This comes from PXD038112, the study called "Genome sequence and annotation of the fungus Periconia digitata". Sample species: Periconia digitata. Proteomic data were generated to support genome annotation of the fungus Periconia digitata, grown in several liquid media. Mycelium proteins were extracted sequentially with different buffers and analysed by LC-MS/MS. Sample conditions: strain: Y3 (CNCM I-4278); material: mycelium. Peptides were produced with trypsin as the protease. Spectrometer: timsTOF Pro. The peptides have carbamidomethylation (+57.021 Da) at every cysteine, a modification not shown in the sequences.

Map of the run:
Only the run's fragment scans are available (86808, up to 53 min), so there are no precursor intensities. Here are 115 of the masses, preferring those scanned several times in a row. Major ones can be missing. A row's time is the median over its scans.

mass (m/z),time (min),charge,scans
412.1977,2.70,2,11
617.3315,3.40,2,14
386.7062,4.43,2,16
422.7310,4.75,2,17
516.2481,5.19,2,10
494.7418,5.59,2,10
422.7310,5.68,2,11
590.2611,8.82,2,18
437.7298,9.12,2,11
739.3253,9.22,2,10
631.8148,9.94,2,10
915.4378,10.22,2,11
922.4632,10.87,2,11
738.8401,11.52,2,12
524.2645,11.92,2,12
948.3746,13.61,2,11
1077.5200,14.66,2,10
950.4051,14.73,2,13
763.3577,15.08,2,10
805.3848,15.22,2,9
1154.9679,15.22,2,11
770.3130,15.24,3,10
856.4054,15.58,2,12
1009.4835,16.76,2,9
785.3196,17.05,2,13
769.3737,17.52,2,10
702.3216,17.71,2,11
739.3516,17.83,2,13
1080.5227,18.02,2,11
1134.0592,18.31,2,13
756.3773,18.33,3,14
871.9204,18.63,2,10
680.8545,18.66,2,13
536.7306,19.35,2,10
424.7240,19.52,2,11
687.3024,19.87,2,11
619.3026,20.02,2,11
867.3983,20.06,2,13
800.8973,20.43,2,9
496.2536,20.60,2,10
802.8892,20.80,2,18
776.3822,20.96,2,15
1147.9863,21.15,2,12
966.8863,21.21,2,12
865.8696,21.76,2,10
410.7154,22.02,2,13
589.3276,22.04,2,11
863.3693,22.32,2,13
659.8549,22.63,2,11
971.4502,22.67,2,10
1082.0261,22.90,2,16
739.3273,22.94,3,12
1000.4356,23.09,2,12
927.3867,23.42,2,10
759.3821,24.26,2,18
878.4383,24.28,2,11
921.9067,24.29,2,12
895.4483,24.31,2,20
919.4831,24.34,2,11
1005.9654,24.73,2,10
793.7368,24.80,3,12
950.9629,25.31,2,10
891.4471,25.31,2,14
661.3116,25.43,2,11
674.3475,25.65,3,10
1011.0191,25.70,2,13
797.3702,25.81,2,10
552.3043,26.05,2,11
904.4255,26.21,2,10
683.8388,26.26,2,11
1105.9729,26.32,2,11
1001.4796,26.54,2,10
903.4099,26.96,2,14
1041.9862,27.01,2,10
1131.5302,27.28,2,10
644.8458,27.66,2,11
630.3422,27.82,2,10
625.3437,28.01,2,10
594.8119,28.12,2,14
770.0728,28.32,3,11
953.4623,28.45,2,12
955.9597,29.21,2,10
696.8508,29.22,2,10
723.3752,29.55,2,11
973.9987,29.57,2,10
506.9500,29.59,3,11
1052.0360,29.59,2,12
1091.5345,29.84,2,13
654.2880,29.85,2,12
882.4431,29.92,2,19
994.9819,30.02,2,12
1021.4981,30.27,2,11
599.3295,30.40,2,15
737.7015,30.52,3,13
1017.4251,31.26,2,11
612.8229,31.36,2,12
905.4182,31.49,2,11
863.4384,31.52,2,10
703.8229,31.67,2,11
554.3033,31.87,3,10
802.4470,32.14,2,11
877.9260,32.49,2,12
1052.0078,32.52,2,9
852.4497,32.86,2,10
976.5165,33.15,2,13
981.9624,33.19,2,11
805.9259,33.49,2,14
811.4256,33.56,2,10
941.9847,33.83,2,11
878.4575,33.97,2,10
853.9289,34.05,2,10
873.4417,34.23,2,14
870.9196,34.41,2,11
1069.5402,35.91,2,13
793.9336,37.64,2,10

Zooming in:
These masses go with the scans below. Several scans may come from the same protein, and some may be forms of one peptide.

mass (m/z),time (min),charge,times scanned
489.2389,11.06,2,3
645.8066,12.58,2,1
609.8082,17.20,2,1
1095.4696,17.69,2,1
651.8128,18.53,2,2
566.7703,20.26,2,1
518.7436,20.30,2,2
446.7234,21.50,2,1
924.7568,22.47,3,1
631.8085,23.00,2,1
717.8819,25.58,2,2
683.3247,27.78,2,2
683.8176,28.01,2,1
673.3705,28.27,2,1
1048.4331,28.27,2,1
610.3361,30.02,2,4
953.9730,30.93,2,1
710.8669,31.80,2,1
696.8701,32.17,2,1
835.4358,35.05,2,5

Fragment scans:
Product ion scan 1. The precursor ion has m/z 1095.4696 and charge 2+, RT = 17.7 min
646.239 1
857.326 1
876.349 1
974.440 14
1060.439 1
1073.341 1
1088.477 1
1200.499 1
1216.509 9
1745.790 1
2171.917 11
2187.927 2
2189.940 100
Peptide call: DNNTSNTQGQGVPLSDEEER, probability 0.60; none of these, probability 0.40
Protein: CP-type G domain-containing protein (PDIGIT_LOCUS6277, A0A9W4UD93), if the peptide is right
Identified fragments: 646.239 b6, 857.326 b8-H2O, 974.440 y8, 1060.439 b10, 1216.509 b12, 1745.790 y16, 2189.940 prec

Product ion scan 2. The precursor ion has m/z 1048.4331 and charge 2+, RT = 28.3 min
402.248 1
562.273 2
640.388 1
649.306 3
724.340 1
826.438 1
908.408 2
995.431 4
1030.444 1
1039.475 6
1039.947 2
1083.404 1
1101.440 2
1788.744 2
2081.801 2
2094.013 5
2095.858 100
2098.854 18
Peptide call: CFFDQNSTTSCVSCLNR, probability 0.90
Protein: Zn(2)-C6 fungal-type domain-containing protein (PDIGIT_LOCUS4950, A0A9W4UBG1)
Identified fragments: 402.248 y3, 562.273 y4, 649.306 y5, 908.408 y7, 995.431 y8, 1083.404 b9-H2O, 1101.440 b9, 1788.744 y15, 2095.858 prec

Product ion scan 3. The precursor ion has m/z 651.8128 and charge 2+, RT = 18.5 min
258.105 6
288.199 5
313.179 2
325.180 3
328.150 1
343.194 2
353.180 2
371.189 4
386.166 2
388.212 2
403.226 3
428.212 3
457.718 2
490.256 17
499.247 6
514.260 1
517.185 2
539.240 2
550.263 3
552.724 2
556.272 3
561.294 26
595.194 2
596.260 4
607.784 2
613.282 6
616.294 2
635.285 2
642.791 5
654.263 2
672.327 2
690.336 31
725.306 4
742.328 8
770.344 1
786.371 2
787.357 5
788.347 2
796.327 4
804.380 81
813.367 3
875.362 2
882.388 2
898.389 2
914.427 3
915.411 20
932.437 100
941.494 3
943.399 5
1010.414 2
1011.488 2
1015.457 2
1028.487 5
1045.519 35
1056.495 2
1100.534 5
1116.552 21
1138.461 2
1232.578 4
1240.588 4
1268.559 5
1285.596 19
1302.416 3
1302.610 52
Peptide call: ADALQNEASDLR, probability 0.99
Protein: Large ribosomal subunit protein uL4m (PDIGIT_LOCUS5420, A0A9W4UCC9)
Identified fragments: 258.105 b3, 288.199 y2, 343.194 a4, 353.180 b4-H2O, 371.189 b4, 403.226 y3, 428.212 internal DALQ, 457.718 y8-H2O 2+, 490.256 y4, 499.247 b5, 514.260 y9-H2O 2+, 550.263 y10-NH3 2+, 561.294 y5, 596.260 b6-NH3, 607.784 y11-NH3 2+, 613.282 b6, 616.294 y11 2+, 672.327 y6-H2O, 690.336 y6, 725.306 b7-NH3, 742.328 b7, 786.371 y7-H2O, 787.357 y7-NH3, 804.380 y7, 813.367 b8, 882.388 b9-H2O, 914.427 y8-H2O, 915.411 y8-NH3, 932.437 y8, 1028.487 y9-NH3, 1045.519 y9, 1116.552 y10, 1302.610 prec

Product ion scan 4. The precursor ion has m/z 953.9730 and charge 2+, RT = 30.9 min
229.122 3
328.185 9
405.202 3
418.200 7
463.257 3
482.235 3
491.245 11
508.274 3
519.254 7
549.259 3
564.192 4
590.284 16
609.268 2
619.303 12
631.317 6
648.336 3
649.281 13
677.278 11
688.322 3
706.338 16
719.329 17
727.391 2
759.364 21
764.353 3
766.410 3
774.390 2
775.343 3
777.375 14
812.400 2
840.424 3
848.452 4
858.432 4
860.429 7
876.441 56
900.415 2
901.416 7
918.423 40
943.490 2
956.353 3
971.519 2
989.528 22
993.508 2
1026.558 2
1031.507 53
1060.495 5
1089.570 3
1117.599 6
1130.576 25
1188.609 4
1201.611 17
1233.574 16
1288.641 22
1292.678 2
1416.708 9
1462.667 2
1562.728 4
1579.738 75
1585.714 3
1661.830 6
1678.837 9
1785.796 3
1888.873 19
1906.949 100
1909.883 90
Peptide call: DIVYQSAVLQAEATENR, probability 0.99
Protein: Large ribosomal subunit protein uL4m (PDIGIT_LOCUS5420, A0A9W4UCC9)
Identified fragments: 328.185 b3, 418.200 y3, 491.245 b4, 519.254 y4, 590.284 y5, 619.303 b5, 688.322 b6-H2O, 706.338 b6, 719.329 y6, 759.364 b7-H2O, 777.375 b7, 848.452 a8, 858.432 b8-H2O, 876.441 b8, 900.415 y8-H2O, 918.423 y8, 971.519 b9-H2O, 989.528 b9, 1031.507 y9, 1117.599 b10, 1130.576 y10, 1188.609 b11, 1201.611 y11, 1288.641 y12, 1416.708 y13, 1562.728 y14-NH3, 1678.837 y15, 1906.949 prec

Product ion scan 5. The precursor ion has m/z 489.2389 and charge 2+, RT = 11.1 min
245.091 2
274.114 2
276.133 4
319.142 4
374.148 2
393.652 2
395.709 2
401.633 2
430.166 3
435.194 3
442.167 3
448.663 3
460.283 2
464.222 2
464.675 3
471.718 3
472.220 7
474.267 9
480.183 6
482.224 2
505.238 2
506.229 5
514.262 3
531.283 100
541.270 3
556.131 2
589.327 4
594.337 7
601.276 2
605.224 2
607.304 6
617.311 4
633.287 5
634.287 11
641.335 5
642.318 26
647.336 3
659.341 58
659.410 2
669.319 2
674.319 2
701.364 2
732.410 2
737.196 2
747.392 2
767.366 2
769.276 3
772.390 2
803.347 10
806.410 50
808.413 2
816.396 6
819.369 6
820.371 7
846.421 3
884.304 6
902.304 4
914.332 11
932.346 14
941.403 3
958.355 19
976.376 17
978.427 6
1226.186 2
Peptide call: GNFQGGIER, probability 0.98
Protein: CP-type G domain-containing protein (PDIGIT_LOCUS6277, A0A9W4UD93)
Identified fragments: 276.133 internal FQ, 319.142 b3, 430.166 b4-NH3, 474.267 y4, 514.262 y5-NH3, 531.283 y5, 641.335 y6-H2O, 642.318 y6-NH3, 659.341 y6, 674.319 b7, 806.410 y7

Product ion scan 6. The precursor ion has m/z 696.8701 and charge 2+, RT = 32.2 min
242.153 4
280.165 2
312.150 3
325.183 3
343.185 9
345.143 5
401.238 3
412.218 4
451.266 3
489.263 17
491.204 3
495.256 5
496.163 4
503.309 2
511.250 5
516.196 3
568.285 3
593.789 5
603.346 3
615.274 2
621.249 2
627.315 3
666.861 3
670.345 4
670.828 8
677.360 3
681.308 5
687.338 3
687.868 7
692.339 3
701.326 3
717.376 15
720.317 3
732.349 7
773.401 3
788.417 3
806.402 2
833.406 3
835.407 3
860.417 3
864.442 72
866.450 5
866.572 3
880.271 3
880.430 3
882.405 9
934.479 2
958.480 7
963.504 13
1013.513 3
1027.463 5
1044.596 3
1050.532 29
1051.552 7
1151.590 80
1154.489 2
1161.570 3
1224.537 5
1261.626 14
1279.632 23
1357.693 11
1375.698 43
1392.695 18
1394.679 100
Peptide call: LQTSVFDLAAEAK, probability 0.99
Protein: Large ribosomal subunit protein uL4m (PDIGIT_LOCUS5420, A0A9W4UCC9)
Identified fragments: 242.153 b2, 325.183 b3-H2O, 412.218 b4-H2O, 489.263 y5, 687.868 prec-H2O 2+, 717.376 y7, 864.442 y8, 958.480 b9-NH3, 963.504 y9, 1050.532 y10, 1151.590 y11, 1261.626 y12-H2O, 1279.632 y12

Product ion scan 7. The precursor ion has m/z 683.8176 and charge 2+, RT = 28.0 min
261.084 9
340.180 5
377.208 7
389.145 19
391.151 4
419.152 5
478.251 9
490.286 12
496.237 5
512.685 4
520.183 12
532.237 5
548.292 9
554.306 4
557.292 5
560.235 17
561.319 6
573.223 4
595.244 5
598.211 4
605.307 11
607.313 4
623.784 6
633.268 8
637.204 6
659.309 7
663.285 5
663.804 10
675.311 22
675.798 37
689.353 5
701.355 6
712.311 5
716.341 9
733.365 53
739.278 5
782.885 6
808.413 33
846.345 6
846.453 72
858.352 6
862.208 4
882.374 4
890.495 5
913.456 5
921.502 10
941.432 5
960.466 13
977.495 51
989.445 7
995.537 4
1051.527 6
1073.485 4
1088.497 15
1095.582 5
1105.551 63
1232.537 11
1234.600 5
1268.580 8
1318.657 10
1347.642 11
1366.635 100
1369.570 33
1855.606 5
Peptide call: MEQMLQDLTEK at M+1, probability 0.99
Protein: Zn(2)-C6 fungal-type domain-containing protein (PDIGIT_LOCUS4950, A0A9W4UBG1)
Identified fragments: 377.208 y3, 389.145 b3, 490.286 y4, 520.183 b4, 605.307 y5, 633.268 b5, 716.341 y6-NH3, 733.365 y6, 846.453 y7, 858.352 b7-H2O, 960.466 y8-NH3, 977.495 y8, 989.445 b8, 1073.485 b9-NH3, 1105.551 y9, 1234.600 y10

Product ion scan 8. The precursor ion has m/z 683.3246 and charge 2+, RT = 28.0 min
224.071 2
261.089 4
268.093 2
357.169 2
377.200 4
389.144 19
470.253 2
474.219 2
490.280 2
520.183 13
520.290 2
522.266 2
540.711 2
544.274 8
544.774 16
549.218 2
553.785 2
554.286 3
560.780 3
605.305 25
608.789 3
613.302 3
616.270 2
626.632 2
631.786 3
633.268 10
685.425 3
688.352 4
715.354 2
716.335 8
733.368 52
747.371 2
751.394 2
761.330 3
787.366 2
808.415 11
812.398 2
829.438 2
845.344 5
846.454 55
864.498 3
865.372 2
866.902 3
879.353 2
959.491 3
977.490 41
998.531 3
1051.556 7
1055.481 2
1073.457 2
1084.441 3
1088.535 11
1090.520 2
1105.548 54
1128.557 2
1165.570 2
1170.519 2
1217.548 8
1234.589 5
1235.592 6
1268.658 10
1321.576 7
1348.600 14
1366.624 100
Peptide call: MEQMLQDLTEK, probability 0.99
Protein: Zn(2)-C6 fungal-type domain-containing protein (PDIGIT_LOCUS4950, A0A9W4UBG1)
Identified fragments: 261.089 b2, 377.200 y3, 389.144 b3, 490.280 y4, 520.183 b4, 544.274 y9-H2O 2+, 605.305 y5, 608.789 y10-H2O 2+, 633.268 b5, 715.354 y6-H2O, 716.335 y6-NH3, 733.368 y6, 761.330 b6, 846.454 y7, 959.491 y8-H2O, 977.490 y8, 1073.457 b9-NH3, 1088.535 y9-NH3, 1105.548 y9, 1217.548 y10-NH3, 1234.589 y10, 1235.592 y10 isotope

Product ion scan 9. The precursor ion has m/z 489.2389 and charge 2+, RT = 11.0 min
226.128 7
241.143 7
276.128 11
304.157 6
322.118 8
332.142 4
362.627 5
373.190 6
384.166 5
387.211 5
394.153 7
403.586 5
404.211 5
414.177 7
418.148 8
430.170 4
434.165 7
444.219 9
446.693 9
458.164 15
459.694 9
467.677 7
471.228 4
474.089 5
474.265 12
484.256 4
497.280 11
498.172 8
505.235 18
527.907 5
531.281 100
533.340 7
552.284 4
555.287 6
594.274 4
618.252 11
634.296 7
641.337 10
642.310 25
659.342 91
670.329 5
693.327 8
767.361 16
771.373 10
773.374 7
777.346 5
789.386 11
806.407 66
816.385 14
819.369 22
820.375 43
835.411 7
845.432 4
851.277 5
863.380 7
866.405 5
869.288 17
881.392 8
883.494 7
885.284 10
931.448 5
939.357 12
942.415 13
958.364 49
The same precursor as scan 5 and at about the same time. The peaks in common include scan 5's y4, y5, y6 and y7.
Peptide call: GNFQGGIER, probability 0.99
Protein: CP-type G domain-containing protein (PDIGIT_LOCUS6277, A0A9W4UD93)
Identified fragments: 304.157 y2, 430.170 b4-NH3, 474.265 y4, 531.281 y5, 641.337 y6-H2O, 642.310 y6-NH3, 659.342 y6, 789.386 y7-NH3, 806.407 y7

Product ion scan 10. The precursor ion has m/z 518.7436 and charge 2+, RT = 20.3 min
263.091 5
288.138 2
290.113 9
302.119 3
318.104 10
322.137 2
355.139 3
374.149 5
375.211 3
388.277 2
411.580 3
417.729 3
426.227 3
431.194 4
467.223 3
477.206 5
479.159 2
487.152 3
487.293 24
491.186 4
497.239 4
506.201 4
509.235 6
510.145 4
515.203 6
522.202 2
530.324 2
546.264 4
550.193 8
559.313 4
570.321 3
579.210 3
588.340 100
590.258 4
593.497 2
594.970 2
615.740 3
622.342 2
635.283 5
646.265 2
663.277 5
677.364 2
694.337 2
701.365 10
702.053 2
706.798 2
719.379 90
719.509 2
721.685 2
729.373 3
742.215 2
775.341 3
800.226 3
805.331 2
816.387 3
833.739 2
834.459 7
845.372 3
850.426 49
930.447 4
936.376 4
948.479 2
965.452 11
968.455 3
Peptide call: ADMMTLAQR, probability 0.99
Protein: CP-type G domain-containing protein (PDIGIT_LOCUS6277, A0A9W4UD93)
Identified fragments: 290.113 a3, 479.159 internal DMMT, 487.293 y4, 522.202 a5, 550.193 b5, 588.340 y5, 635.283 a6, 663.277 b6, 701.365 y6-H2O, 719.379 y6, 850.426 y7, 965.452 y8

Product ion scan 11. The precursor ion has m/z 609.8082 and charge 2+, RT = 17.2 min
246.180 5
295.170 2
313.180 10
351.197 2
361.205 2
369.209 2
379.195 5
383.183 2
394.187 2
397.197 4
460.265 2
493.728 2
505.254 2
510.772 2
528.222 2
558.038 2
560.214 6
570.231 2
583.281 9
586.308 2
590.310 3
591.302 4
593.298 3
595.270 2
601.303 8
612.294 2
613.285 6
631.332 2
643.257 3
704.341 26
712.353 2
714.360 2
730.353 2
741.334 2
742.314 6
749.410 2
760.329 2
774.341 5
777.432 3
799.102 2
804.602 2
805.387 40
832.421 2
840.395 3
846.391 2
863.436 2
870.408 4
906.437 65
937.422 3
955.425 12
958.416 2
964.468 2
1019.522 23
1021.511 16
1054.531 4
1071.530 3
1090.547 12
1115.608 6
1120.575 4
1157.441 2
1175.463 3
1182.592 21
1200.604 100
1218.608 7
Peptide call: QALTTDEVDVK, probability 0.99
Protein: Large ribosomal subunit protein uL4m (PDIGIT_LOCUS5420, A0A9W4UCC9)
Identified fragments: 246.180 y2, 295.170 b3-H2O, 313.180 b3, 361.205 y3, 394.187 y7-H2O 2+, 601.303 prec-NH3 2+, 612.294 b6-H2O, 613.285 b6-NH3, 704.341 y6, 741.334 b7-H2O, 742.314 b7-NH3, 805.387 y7, 840.395 b8-H2O, 906.437 y8, 955.425 b9-H2O, 1019.522 y9, 1090.547 y10, 1218.608 prec

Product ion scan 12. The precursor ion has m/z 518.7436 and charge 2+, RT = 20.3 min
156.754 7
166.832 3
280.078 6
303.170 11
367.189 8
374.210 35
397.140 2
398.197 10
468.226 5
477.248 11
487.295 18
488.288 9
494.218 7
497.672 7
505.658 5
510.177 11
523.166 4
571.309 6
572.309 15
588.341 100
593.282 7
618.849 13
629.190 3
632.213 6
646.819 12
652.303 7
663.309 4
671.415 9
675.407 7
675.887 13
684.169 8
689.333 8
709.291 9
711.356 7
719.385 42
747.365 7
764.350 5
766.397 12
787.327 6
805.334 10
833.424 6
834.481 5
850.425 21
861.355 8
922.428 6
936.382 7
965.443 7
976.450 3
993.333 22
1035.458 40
The same precursor as scan 10 and at about the same time. Shared peaks include that scan's y4, y5, y6, y7 and y8.
Peptide call: ADMMTLAQR, probability 0.99
Protein: CP-type G domain-containing protein (PDIGIT_LOCUS6277, A0A9W4UD93)
Identified fragments: 303.170 y2, 374.210 y3, 487.295 y4, 571.309 y5-NH3, 588.341 y5, 719.385 y6, 850.425 y7, 965.443 y8

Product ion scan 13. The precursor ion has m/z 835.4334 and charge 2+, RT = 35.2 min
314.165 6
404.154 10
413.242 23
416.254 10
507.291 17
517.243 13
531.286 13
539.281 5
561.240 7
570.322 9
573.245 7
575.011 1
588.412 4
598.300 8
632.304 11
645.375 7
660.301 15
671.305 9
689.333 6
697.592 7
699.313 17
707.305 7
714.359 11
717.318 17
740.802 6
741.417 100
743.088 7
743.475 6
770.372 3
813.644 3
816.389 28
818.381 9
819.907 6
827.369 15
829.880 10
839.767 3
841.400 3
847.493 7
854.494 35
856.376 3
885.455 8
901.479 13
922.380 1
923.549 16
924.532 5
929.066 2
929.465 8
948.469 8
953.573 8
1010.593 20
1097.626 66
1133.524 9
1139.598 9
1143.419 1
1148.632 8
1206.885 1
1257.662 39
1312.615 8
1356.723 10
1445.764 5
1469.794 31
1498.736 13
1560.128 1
Peptide call: AELVCSGVLPIDQLR, probability 0.90
Protein: CP-type G domain-containing protein (PDIGIT_LOCUS6277, A0A9W4UD93)
Identified fragments: 314.165 b3, 404.154 internal VCSG, 413.242 b4, 416.254 y3, 531.286 y4, 632.304 a6, 660.301 b6, 699.313 b7-H2O, 717.318 b7, 741.417 y6, 816.389 b8, 854.494 y7, 901.479 a9, 929.465 b9, 953.573 y8, 1010.593 y9, 1097.626 y10, 1139.598 b11, 1257.662 y11, 1356.723 y12, 1469.794 y13

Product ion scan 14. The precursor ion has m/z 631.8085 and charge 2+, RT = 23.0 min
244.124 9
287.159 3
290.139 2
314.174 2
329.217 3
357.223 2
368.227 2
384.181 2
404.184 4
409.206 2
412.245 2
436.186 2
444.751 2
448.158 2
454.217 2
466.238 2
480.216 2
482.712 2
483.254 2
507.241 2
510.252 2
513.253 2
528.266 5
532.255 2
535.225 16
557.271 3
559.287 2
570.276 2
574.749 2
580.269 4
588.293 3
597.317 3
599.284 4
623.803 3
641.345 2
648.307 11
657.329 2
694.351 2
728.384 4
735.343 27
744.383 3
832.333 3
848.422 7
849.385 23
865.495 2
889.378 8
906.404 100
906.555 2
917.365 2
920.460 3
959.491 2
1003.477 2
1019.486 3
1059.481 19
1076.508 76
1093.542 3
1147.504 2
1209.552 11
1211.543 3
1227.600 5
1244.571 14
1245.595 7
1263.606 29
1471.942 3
Peptide call: SVGLGNSLMNDR, probability 0.99
Protein: CP-type G domain-containing protein (PDIGIT_LOCUS6277, A0A9W4UD93)
Identified fragments: 244.124 b3, 290.139 y2, 404.184 y3, 510.252 y9 2+, 528.266 b6, 535.225 y4, 588.293 y11 2+, 648.307 y5, 728.384 b8, 735.343 y6, 849.385 y7, 889.378 y8-NH3, 906.404 y8, 1019.486 y9, 1059.481 y10-NH3, 1076.508 y10

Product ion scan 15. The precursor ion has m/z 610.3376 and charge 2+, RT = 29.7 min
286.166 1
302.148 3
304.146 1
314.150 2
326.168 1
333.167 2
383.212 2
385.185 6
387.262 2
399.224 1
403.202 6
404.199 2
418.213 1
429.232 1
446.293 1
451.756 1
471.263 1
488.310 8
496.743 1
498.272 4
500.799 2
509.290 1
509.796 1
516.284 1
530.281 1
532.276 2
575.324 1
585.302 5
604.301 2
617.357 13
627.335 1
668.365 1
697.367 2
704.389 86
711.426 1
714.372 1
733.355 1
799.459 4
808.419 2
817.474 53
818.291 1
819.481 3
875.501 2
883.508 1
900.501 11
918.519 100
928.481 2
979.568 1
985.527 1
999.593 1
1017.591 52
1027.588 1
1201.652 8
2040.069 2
Peptide call: AMVTLSETLVR, probability 0.99
Protein: Large ribosomal subunit protein uL4m (PDIGIT_LOCUS5420, A0A9W4UCC9)
Identified fragments: 302.148 b3, 385.185 b4-H2O, 387.262 y3, 403.202 b4, 488.310 y4, 498.272 b5-H2O, 509.290 y9 2+, 516.284 b5, 585.302 b6-H2O, 617.357 y5, 704.389 y6, 799.459 y7-H2O, 817.474 y7, 900.501 y8-H2O, 918.519 y8, 928.481 b9-H2O, 999.593 y9-H2O, 1017.591 y9

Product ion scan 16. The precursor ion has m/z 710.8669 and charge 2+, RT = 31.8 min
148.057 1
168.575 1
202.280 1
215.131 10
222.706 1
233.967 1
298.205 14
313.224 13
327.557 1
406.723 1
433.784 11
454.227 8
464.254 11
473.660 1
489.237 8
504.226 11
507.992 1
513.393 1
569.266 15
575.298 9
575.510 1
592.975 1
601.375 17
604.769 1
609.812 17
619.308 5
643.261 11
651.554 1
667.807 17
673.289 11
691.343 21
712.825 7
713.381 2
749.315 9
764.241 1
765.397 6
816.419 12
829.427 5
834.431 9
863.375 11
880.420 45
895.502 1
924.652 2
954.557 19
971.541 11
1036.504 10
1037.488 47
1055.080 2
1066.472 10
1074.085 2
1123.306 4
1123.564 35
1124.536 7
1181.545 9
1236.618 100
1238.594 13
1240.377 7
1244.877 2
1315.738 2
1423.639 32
Peptide call: ALLSSDEIQSMVK, probability 0.35; none of these, probability 0.65
Protein: TRIP4/RQT4 C2HC5-type zinc finger domain-containing protein (PDIGIT_LOCUS1237, A0A9W4U4H0), if the peptide is right
Identified fragments: 464.254 y4, 609.812 y11-H2O 2+, 816.419 y7-H2O, 829.427 b8, 834.431 y7, 1036.504 y9, 1236.618 y11

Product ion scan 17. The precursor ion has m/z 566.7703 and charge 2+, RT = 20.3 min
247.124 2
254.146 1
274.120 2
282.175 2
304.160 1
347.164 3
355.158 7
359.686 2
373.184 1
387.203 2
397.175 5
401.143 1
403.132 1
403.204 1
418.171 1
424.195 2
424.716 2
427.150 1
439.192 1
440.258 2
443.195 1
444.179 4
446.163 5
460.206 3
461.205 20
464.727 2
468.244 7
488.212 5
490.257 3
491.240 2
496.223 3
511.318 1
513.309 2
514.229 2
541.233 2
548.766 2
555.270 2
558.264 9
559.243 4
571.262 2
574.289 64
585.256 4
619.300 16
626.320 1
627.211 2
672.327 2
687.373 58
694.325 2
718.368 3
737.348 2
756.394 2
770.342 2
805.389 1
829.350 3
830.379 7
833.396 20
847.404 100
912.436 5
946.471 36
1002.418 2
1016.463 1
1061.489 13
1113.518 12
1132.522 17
Peptide call: ADVCLLNGDR, probability 0.99
Protein: Large ribosomal subunit protein uL4m (PDIGIT_LOCUS5420, A0A9W4UCC9)
Identified fragments: 274.120 internal CL, 347.164 y3, 373.184 internal VCL, 387.203 internal CLL, 418.171 a4, 443.195 y4-H2O, 444.179 y4-NH3, 446.163 b4, 461.205 y4, 464.727 y8-H2O 2+, 488.212 internal DVCL, 541.233 b5-H2O, 558.264 prec-NH3 2+, 559.243 b5, 574.289 y5, 672.327 b6, 687.373 y6, 830.379 y7-NH3, 847.404 y7, 946.471 y8, 1061.489 y9

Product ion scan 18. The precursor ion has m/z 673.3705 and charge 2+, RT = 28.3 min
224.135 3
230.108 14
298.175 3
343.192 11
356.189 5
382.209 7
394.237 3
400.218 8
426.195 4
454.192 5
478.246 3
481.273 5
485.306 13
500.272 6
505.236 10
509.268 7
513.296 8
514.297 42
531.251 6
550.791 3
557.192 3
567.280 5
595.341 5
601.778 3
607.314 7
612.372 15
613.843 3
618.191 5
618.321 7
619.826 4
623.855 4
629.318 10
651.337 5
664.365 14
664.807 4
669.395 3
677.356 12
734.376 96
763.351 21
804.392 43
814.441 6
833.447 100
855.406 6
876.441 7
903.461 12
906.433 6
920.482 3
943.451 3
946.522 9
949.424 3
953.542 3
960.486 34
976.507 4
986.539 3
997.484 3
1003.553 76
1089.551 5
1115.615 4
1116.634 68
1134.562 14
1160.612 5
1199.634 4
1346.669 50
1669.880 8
Peptide call: TQIGLVGYPNVGK, probability 0.99
Protein: CP-type G domain-containing protein (PDIGIT_LOCUS6277, A0A9W4UD93)
Identified fragments: 230.108 b2, 343.192 b3, 382.209 b4-H2O, 400.218 b4, 485.306 a5, 513.296 b5, 514.297 y5, 595.341 b6-NH3, 612.372 b6, 664.365 prec-H2O 2+, 669.395 b7, 677.356 y6, 734.376 y7, 814.441 b8-H2O, 833.447 y8, 946.522 y9, 986.539 y10-NH3, 1003.553 y10, 1116.634 y11, 1199.634 b12

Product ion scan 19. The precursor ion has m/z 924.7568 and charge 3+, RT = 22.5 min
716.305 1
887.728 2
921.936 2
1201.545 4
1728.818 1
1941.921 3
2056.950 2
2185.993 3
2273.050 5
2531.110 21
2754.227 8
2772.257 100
Peptide call: LQEESEDVNEDIQEEDEQVAAKPK, probability 0.90
Protein: Large ribosomal subunit protein uL4m (PDIGIT_LOCUS5420, A0A9W4UCC9)
Identified fragments: 716.305 b6, 921.936 y16 2+, 1201.545 y21 2+, 1728.818 y15, 1941.921 y17, 2056.950 y18, 2185.993 y19, 2273.050 y20, 2531.110 y22, 2772.257 prec

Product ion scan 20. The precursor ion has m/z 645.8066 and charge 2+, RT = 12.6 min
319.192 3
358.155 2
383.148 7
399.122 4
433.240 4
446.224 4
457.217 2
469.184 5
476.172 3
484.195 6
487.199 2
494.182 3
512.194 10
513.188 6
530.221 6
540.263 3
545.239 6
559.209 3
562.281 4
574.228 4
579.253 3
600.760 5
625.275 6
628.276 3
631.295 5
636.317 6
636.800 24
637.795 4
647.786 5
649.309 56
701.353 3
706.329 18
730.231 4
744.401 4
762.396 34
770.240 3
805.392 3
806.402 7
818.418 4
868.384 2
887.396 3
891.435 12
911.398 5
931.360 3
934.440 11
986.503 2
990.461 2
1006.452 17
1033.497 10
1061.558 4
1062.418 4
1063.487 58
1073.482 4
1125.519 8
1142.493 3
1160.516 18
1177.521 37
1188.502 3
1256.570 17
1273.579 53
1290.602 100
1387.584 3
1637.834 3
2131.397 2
Peptide call: LNGDELSENTAK, probability 0.99
Protein: Zn(2)-C6 fungal-type domain-containing protein (PDIGIT_LOCUS4950, A0A9W4UBG1)
Identified fragments: 319.192 y3, 433.240 y4, 446.224 y8 2+, 512.194 b5-NH3, 562.281 y5, 625.275 b6-NH3, 631.295 y6-H2O, 636.800 prec-H2O 2+, 649.309 y6, 744.401 y7-H2O, 762.396 y7, 891.435 y8, 1006.452 y9, 1063.487 y10, 1073.482 b10, 1160.516 y11-NH3, 1177.521 y11

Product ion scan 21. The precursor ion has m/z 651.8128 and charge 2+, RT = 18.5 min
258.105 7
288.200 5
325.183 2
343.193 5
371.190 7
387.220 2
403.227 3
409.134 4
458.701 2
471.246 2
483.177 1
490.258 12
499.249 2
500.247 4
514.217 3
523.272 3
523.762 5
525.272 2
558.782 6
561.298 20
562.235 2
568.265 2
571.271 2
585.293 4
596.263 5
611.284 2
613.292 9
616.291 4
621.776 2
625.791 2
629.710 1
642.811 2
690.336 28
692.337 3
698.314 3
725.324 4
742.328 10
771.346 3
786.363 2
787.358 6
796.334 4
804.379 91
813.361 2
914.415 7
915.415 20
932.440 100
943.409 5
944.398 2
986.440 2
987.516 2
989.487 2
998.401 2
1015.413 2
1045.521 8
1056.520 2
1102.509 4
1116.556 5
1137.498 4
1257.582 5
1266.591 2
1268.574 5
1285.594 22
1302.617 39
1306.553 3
Same precursor as scan 3 and at about the same time. Shared peaks include that scan's y4, y5, y6, y7, y8, y9, y10 and y11 2+.
Peptide call: ADALQNEASDLR, probability 0.99
Protein: Large ribosomal subunit protein uL4m (PDIGIT_LOCUS5420, A0A9W4UCC9)
Identified fragments: 258.105 b3, 288.200 y2, 343.193 a4, 371.190 b4, 403.227 y3, 490.258 y4, 499.249 b5, 523.272 y9 2+, 558.782 y10 2+, 561.298 y5, 585.293 a6, 596.263 b6-NH3, 613.292 b6, 616.291 y11 2+, 642.811 prec-H2O 2+, 690.336 y6, 742.328 b7, 786.363 y7-H2O, 787.358 y7-NH3, 796.334 b8-NH3, 804.379 y7, 813.361 b8, 914.415 y8-H2O, 915.415 y8-NH3, 932.440 y8, 998.401 b10-NH3, 1015.413 b10, 1045.521 y9, 1116.556 y10, 1302.617 prec

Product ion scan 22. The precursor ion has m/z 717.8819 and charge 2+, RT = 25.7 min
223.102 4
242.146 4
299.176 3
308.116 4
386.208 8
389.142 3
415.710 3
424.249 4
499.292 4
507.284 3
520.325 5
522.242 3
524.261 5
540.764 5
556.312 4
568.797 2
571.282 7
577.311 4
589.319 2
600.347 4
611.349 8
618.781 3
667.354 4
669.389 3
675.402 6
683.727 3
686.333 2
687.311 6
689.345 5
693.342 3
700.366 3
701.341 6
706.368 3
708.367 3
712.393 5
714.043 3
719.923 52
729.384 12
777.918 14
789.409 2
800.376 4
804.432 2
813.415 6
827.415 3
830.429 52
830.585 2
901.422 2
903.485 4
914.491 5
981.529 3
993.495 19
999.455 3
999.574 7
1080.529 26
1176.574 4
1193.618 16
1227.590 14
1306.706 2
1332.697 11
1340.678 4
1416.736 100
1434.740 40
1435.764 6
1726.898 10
Peptide call: QIISYTETLPNR, probability 0.99
Protein: TRIP4/RQT4 C2HC5-type zinc finger domain-containing protein (PDIGIT_LOCUS1237, A0A9W4U4H0)
Identified fragments: 242.146 b2, 386.208 y3, 424.249 b4-H2O, 499.292 y4, 540.764 y9 2+, 600.347 y5, 689.345 b6-NH3, 706.368 b6, 729.384 y6, 813.415 y7-NH3, 830.429 y7, 993.495 y8, 1080.529 y9, 1176.574 y10-NH3, 1193.618 y10, 1306.706 y11, 1434.740 prec

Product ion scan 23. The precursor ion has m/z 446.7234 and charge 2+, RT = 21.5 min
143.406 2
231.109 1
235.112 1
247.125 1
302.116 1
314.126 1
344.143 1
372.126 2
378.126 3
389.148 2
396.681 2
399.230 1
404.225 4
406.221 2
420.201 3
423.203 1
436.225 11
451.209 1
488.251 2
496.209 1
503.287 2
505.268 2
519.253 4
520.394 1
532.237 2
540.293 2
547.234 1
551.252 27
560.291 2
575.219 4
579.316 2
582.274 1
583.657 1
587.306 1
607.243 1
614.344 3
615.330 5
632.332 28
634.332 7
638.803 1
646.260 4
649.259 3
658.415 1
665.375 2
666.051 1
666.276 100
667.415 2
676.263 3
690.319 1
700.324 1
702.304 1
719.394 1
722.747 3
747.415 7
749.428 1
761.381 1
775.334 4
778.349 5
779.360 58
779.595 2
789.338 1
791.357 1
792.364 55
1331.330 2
Peptide call: LLDDFNR, probability 0.60; none of these, probability 0.40
Protein: Microsomal glutathione S-transferase 3 (PDIGIT_LOCUS7459, A0A9W4XR29), if the peptide is right
Identified fragments: 344.143 internal LDD, 436.225 y3, 551.252 y4, 649.259 y5-NH3, 666.276 y5, 700.324 b6-H2O, 779.360 y6

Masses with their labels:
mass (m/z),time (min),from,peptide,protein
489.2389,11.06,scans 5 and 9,GNFQGGIER,CP-type G domain-containing protein (A0A9W4UD93)
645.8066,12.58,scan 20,LNGDELSENTAK,Zn(2)-C6 fungal-type domain-containing protein (A0A9W4UBG1)
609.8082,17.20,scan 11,QALTTDEVDVK,Large ribosomal subunit protein uL4m (A0A9W4UCC9)
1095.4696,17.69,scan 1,DNNTSNTQGQGVPLSDEEER (uncertain),"CP-type G domain-containing protein (A0A9W4UD93), if the peptide is right"
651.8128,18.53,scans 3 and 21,ADALQNEASDLR,Large ribosomal subunit protein uL4m (A0A9W4UCC9)
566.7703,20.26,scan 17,ADVCLLNGDR,Large ribosomal subunit protein uL4m (A0A9W4UCC9)
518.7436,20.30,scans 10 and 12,ADMMTLAQR,CP-type G domain-containing protein (A0A9W4UD93)
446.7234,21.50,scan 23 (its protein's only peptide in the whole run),LLDDFNR (uncertain),"Microsomal glutathione S-transferase 3 (A0A9W4XR29), if the peptide is right (rests on one peptide)"
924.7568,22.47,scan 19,LQEESEDVNEDIQEEDEQVAAKPK,Large ribosomal subunit protein uL4m (A0A9W4UCC9)
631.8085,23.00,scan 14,SVGLGNSLMNDR,CP-type G domain-containing protein (A0A9W4UD93)
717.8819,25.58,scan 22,QIISYTETLPNR,TRIP4/RQT4 C2HC5-type zinc finger domain-containing protein (A0A9W4U4H0)
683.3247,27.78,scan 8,MEQMLQDLTEK,Zn(2)-C6 fungal-type domain-containing protein (A0A9W4UBG1)
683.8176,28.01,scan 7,MEQMLQDLTEK at M+1,Zn(2)-C6 fungal-type domain-containing protein (A0A9W4UBG1)
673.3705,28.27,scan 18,TQIGLVGYPNVGK,CP-type G domain-containing protein (A0A9W4UD93)
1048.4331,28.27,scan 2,CFFDQNSTTSCVSCLNR,Zn(2)-C6 fungal-type domain-containing protein (A0A9W4UBG1)
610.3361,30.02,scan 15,AMVTLSETLVR,Large ribosomal subunit protein uL4m (A0A9W4UCC9)
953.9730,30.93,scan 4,DIVYQSAVLQAEATENR,Large ribosomal subunit protein uL4m (A0A9W4UCC9)
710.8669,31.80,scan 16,ALLSSDEIQSMVK (only a guess),"TRIP4/RQT4 C2HC5-type zinc finger domain-containing protein (A0A9W4U4H0), if the peptide is right"
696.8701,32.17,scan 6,LQTSVFDLAAEAK,Large ribosomal subunit protein uL4m (A0A9W4UCC9)
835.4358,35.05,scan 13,AELVCSGVLPIDQLR,CP-type G domain-containing protein (A0A9W4UD93)

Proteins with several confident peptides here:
- Scans 2, 7, 8 and 20: 3 peptides of Zn(2)-C6 fungal-type domain-containing protein (PDIGIT_LOCUS4950, A0A9W4UBG1). These scans cover residues 27-43, 70-80 and 527-538 of its 705 residues.
- Scans 3, 4, 6, 11, 15, 17, 19 and 21: 7 peptides of Large ribosomal subunit protein uL4m (PDIGIT_LOCUS5420, A0A9W4UCC9). These scans cover residues 249-259, 353-365, 401-411, 414-430, 443-454, 476-485 and 505-528 of its 529 residues.
- Scans 5, 9, 10, 12, 13, 14 and 18: 5 peptides of CP-type G domain-containing protein (PDIGIT_LOCUS6277, A0A9W4UD93). These scans cover residues 9-20, 32-40, 227-235, 363-375 and 427-441 of its 667 residues. Scan 1 may belong here too.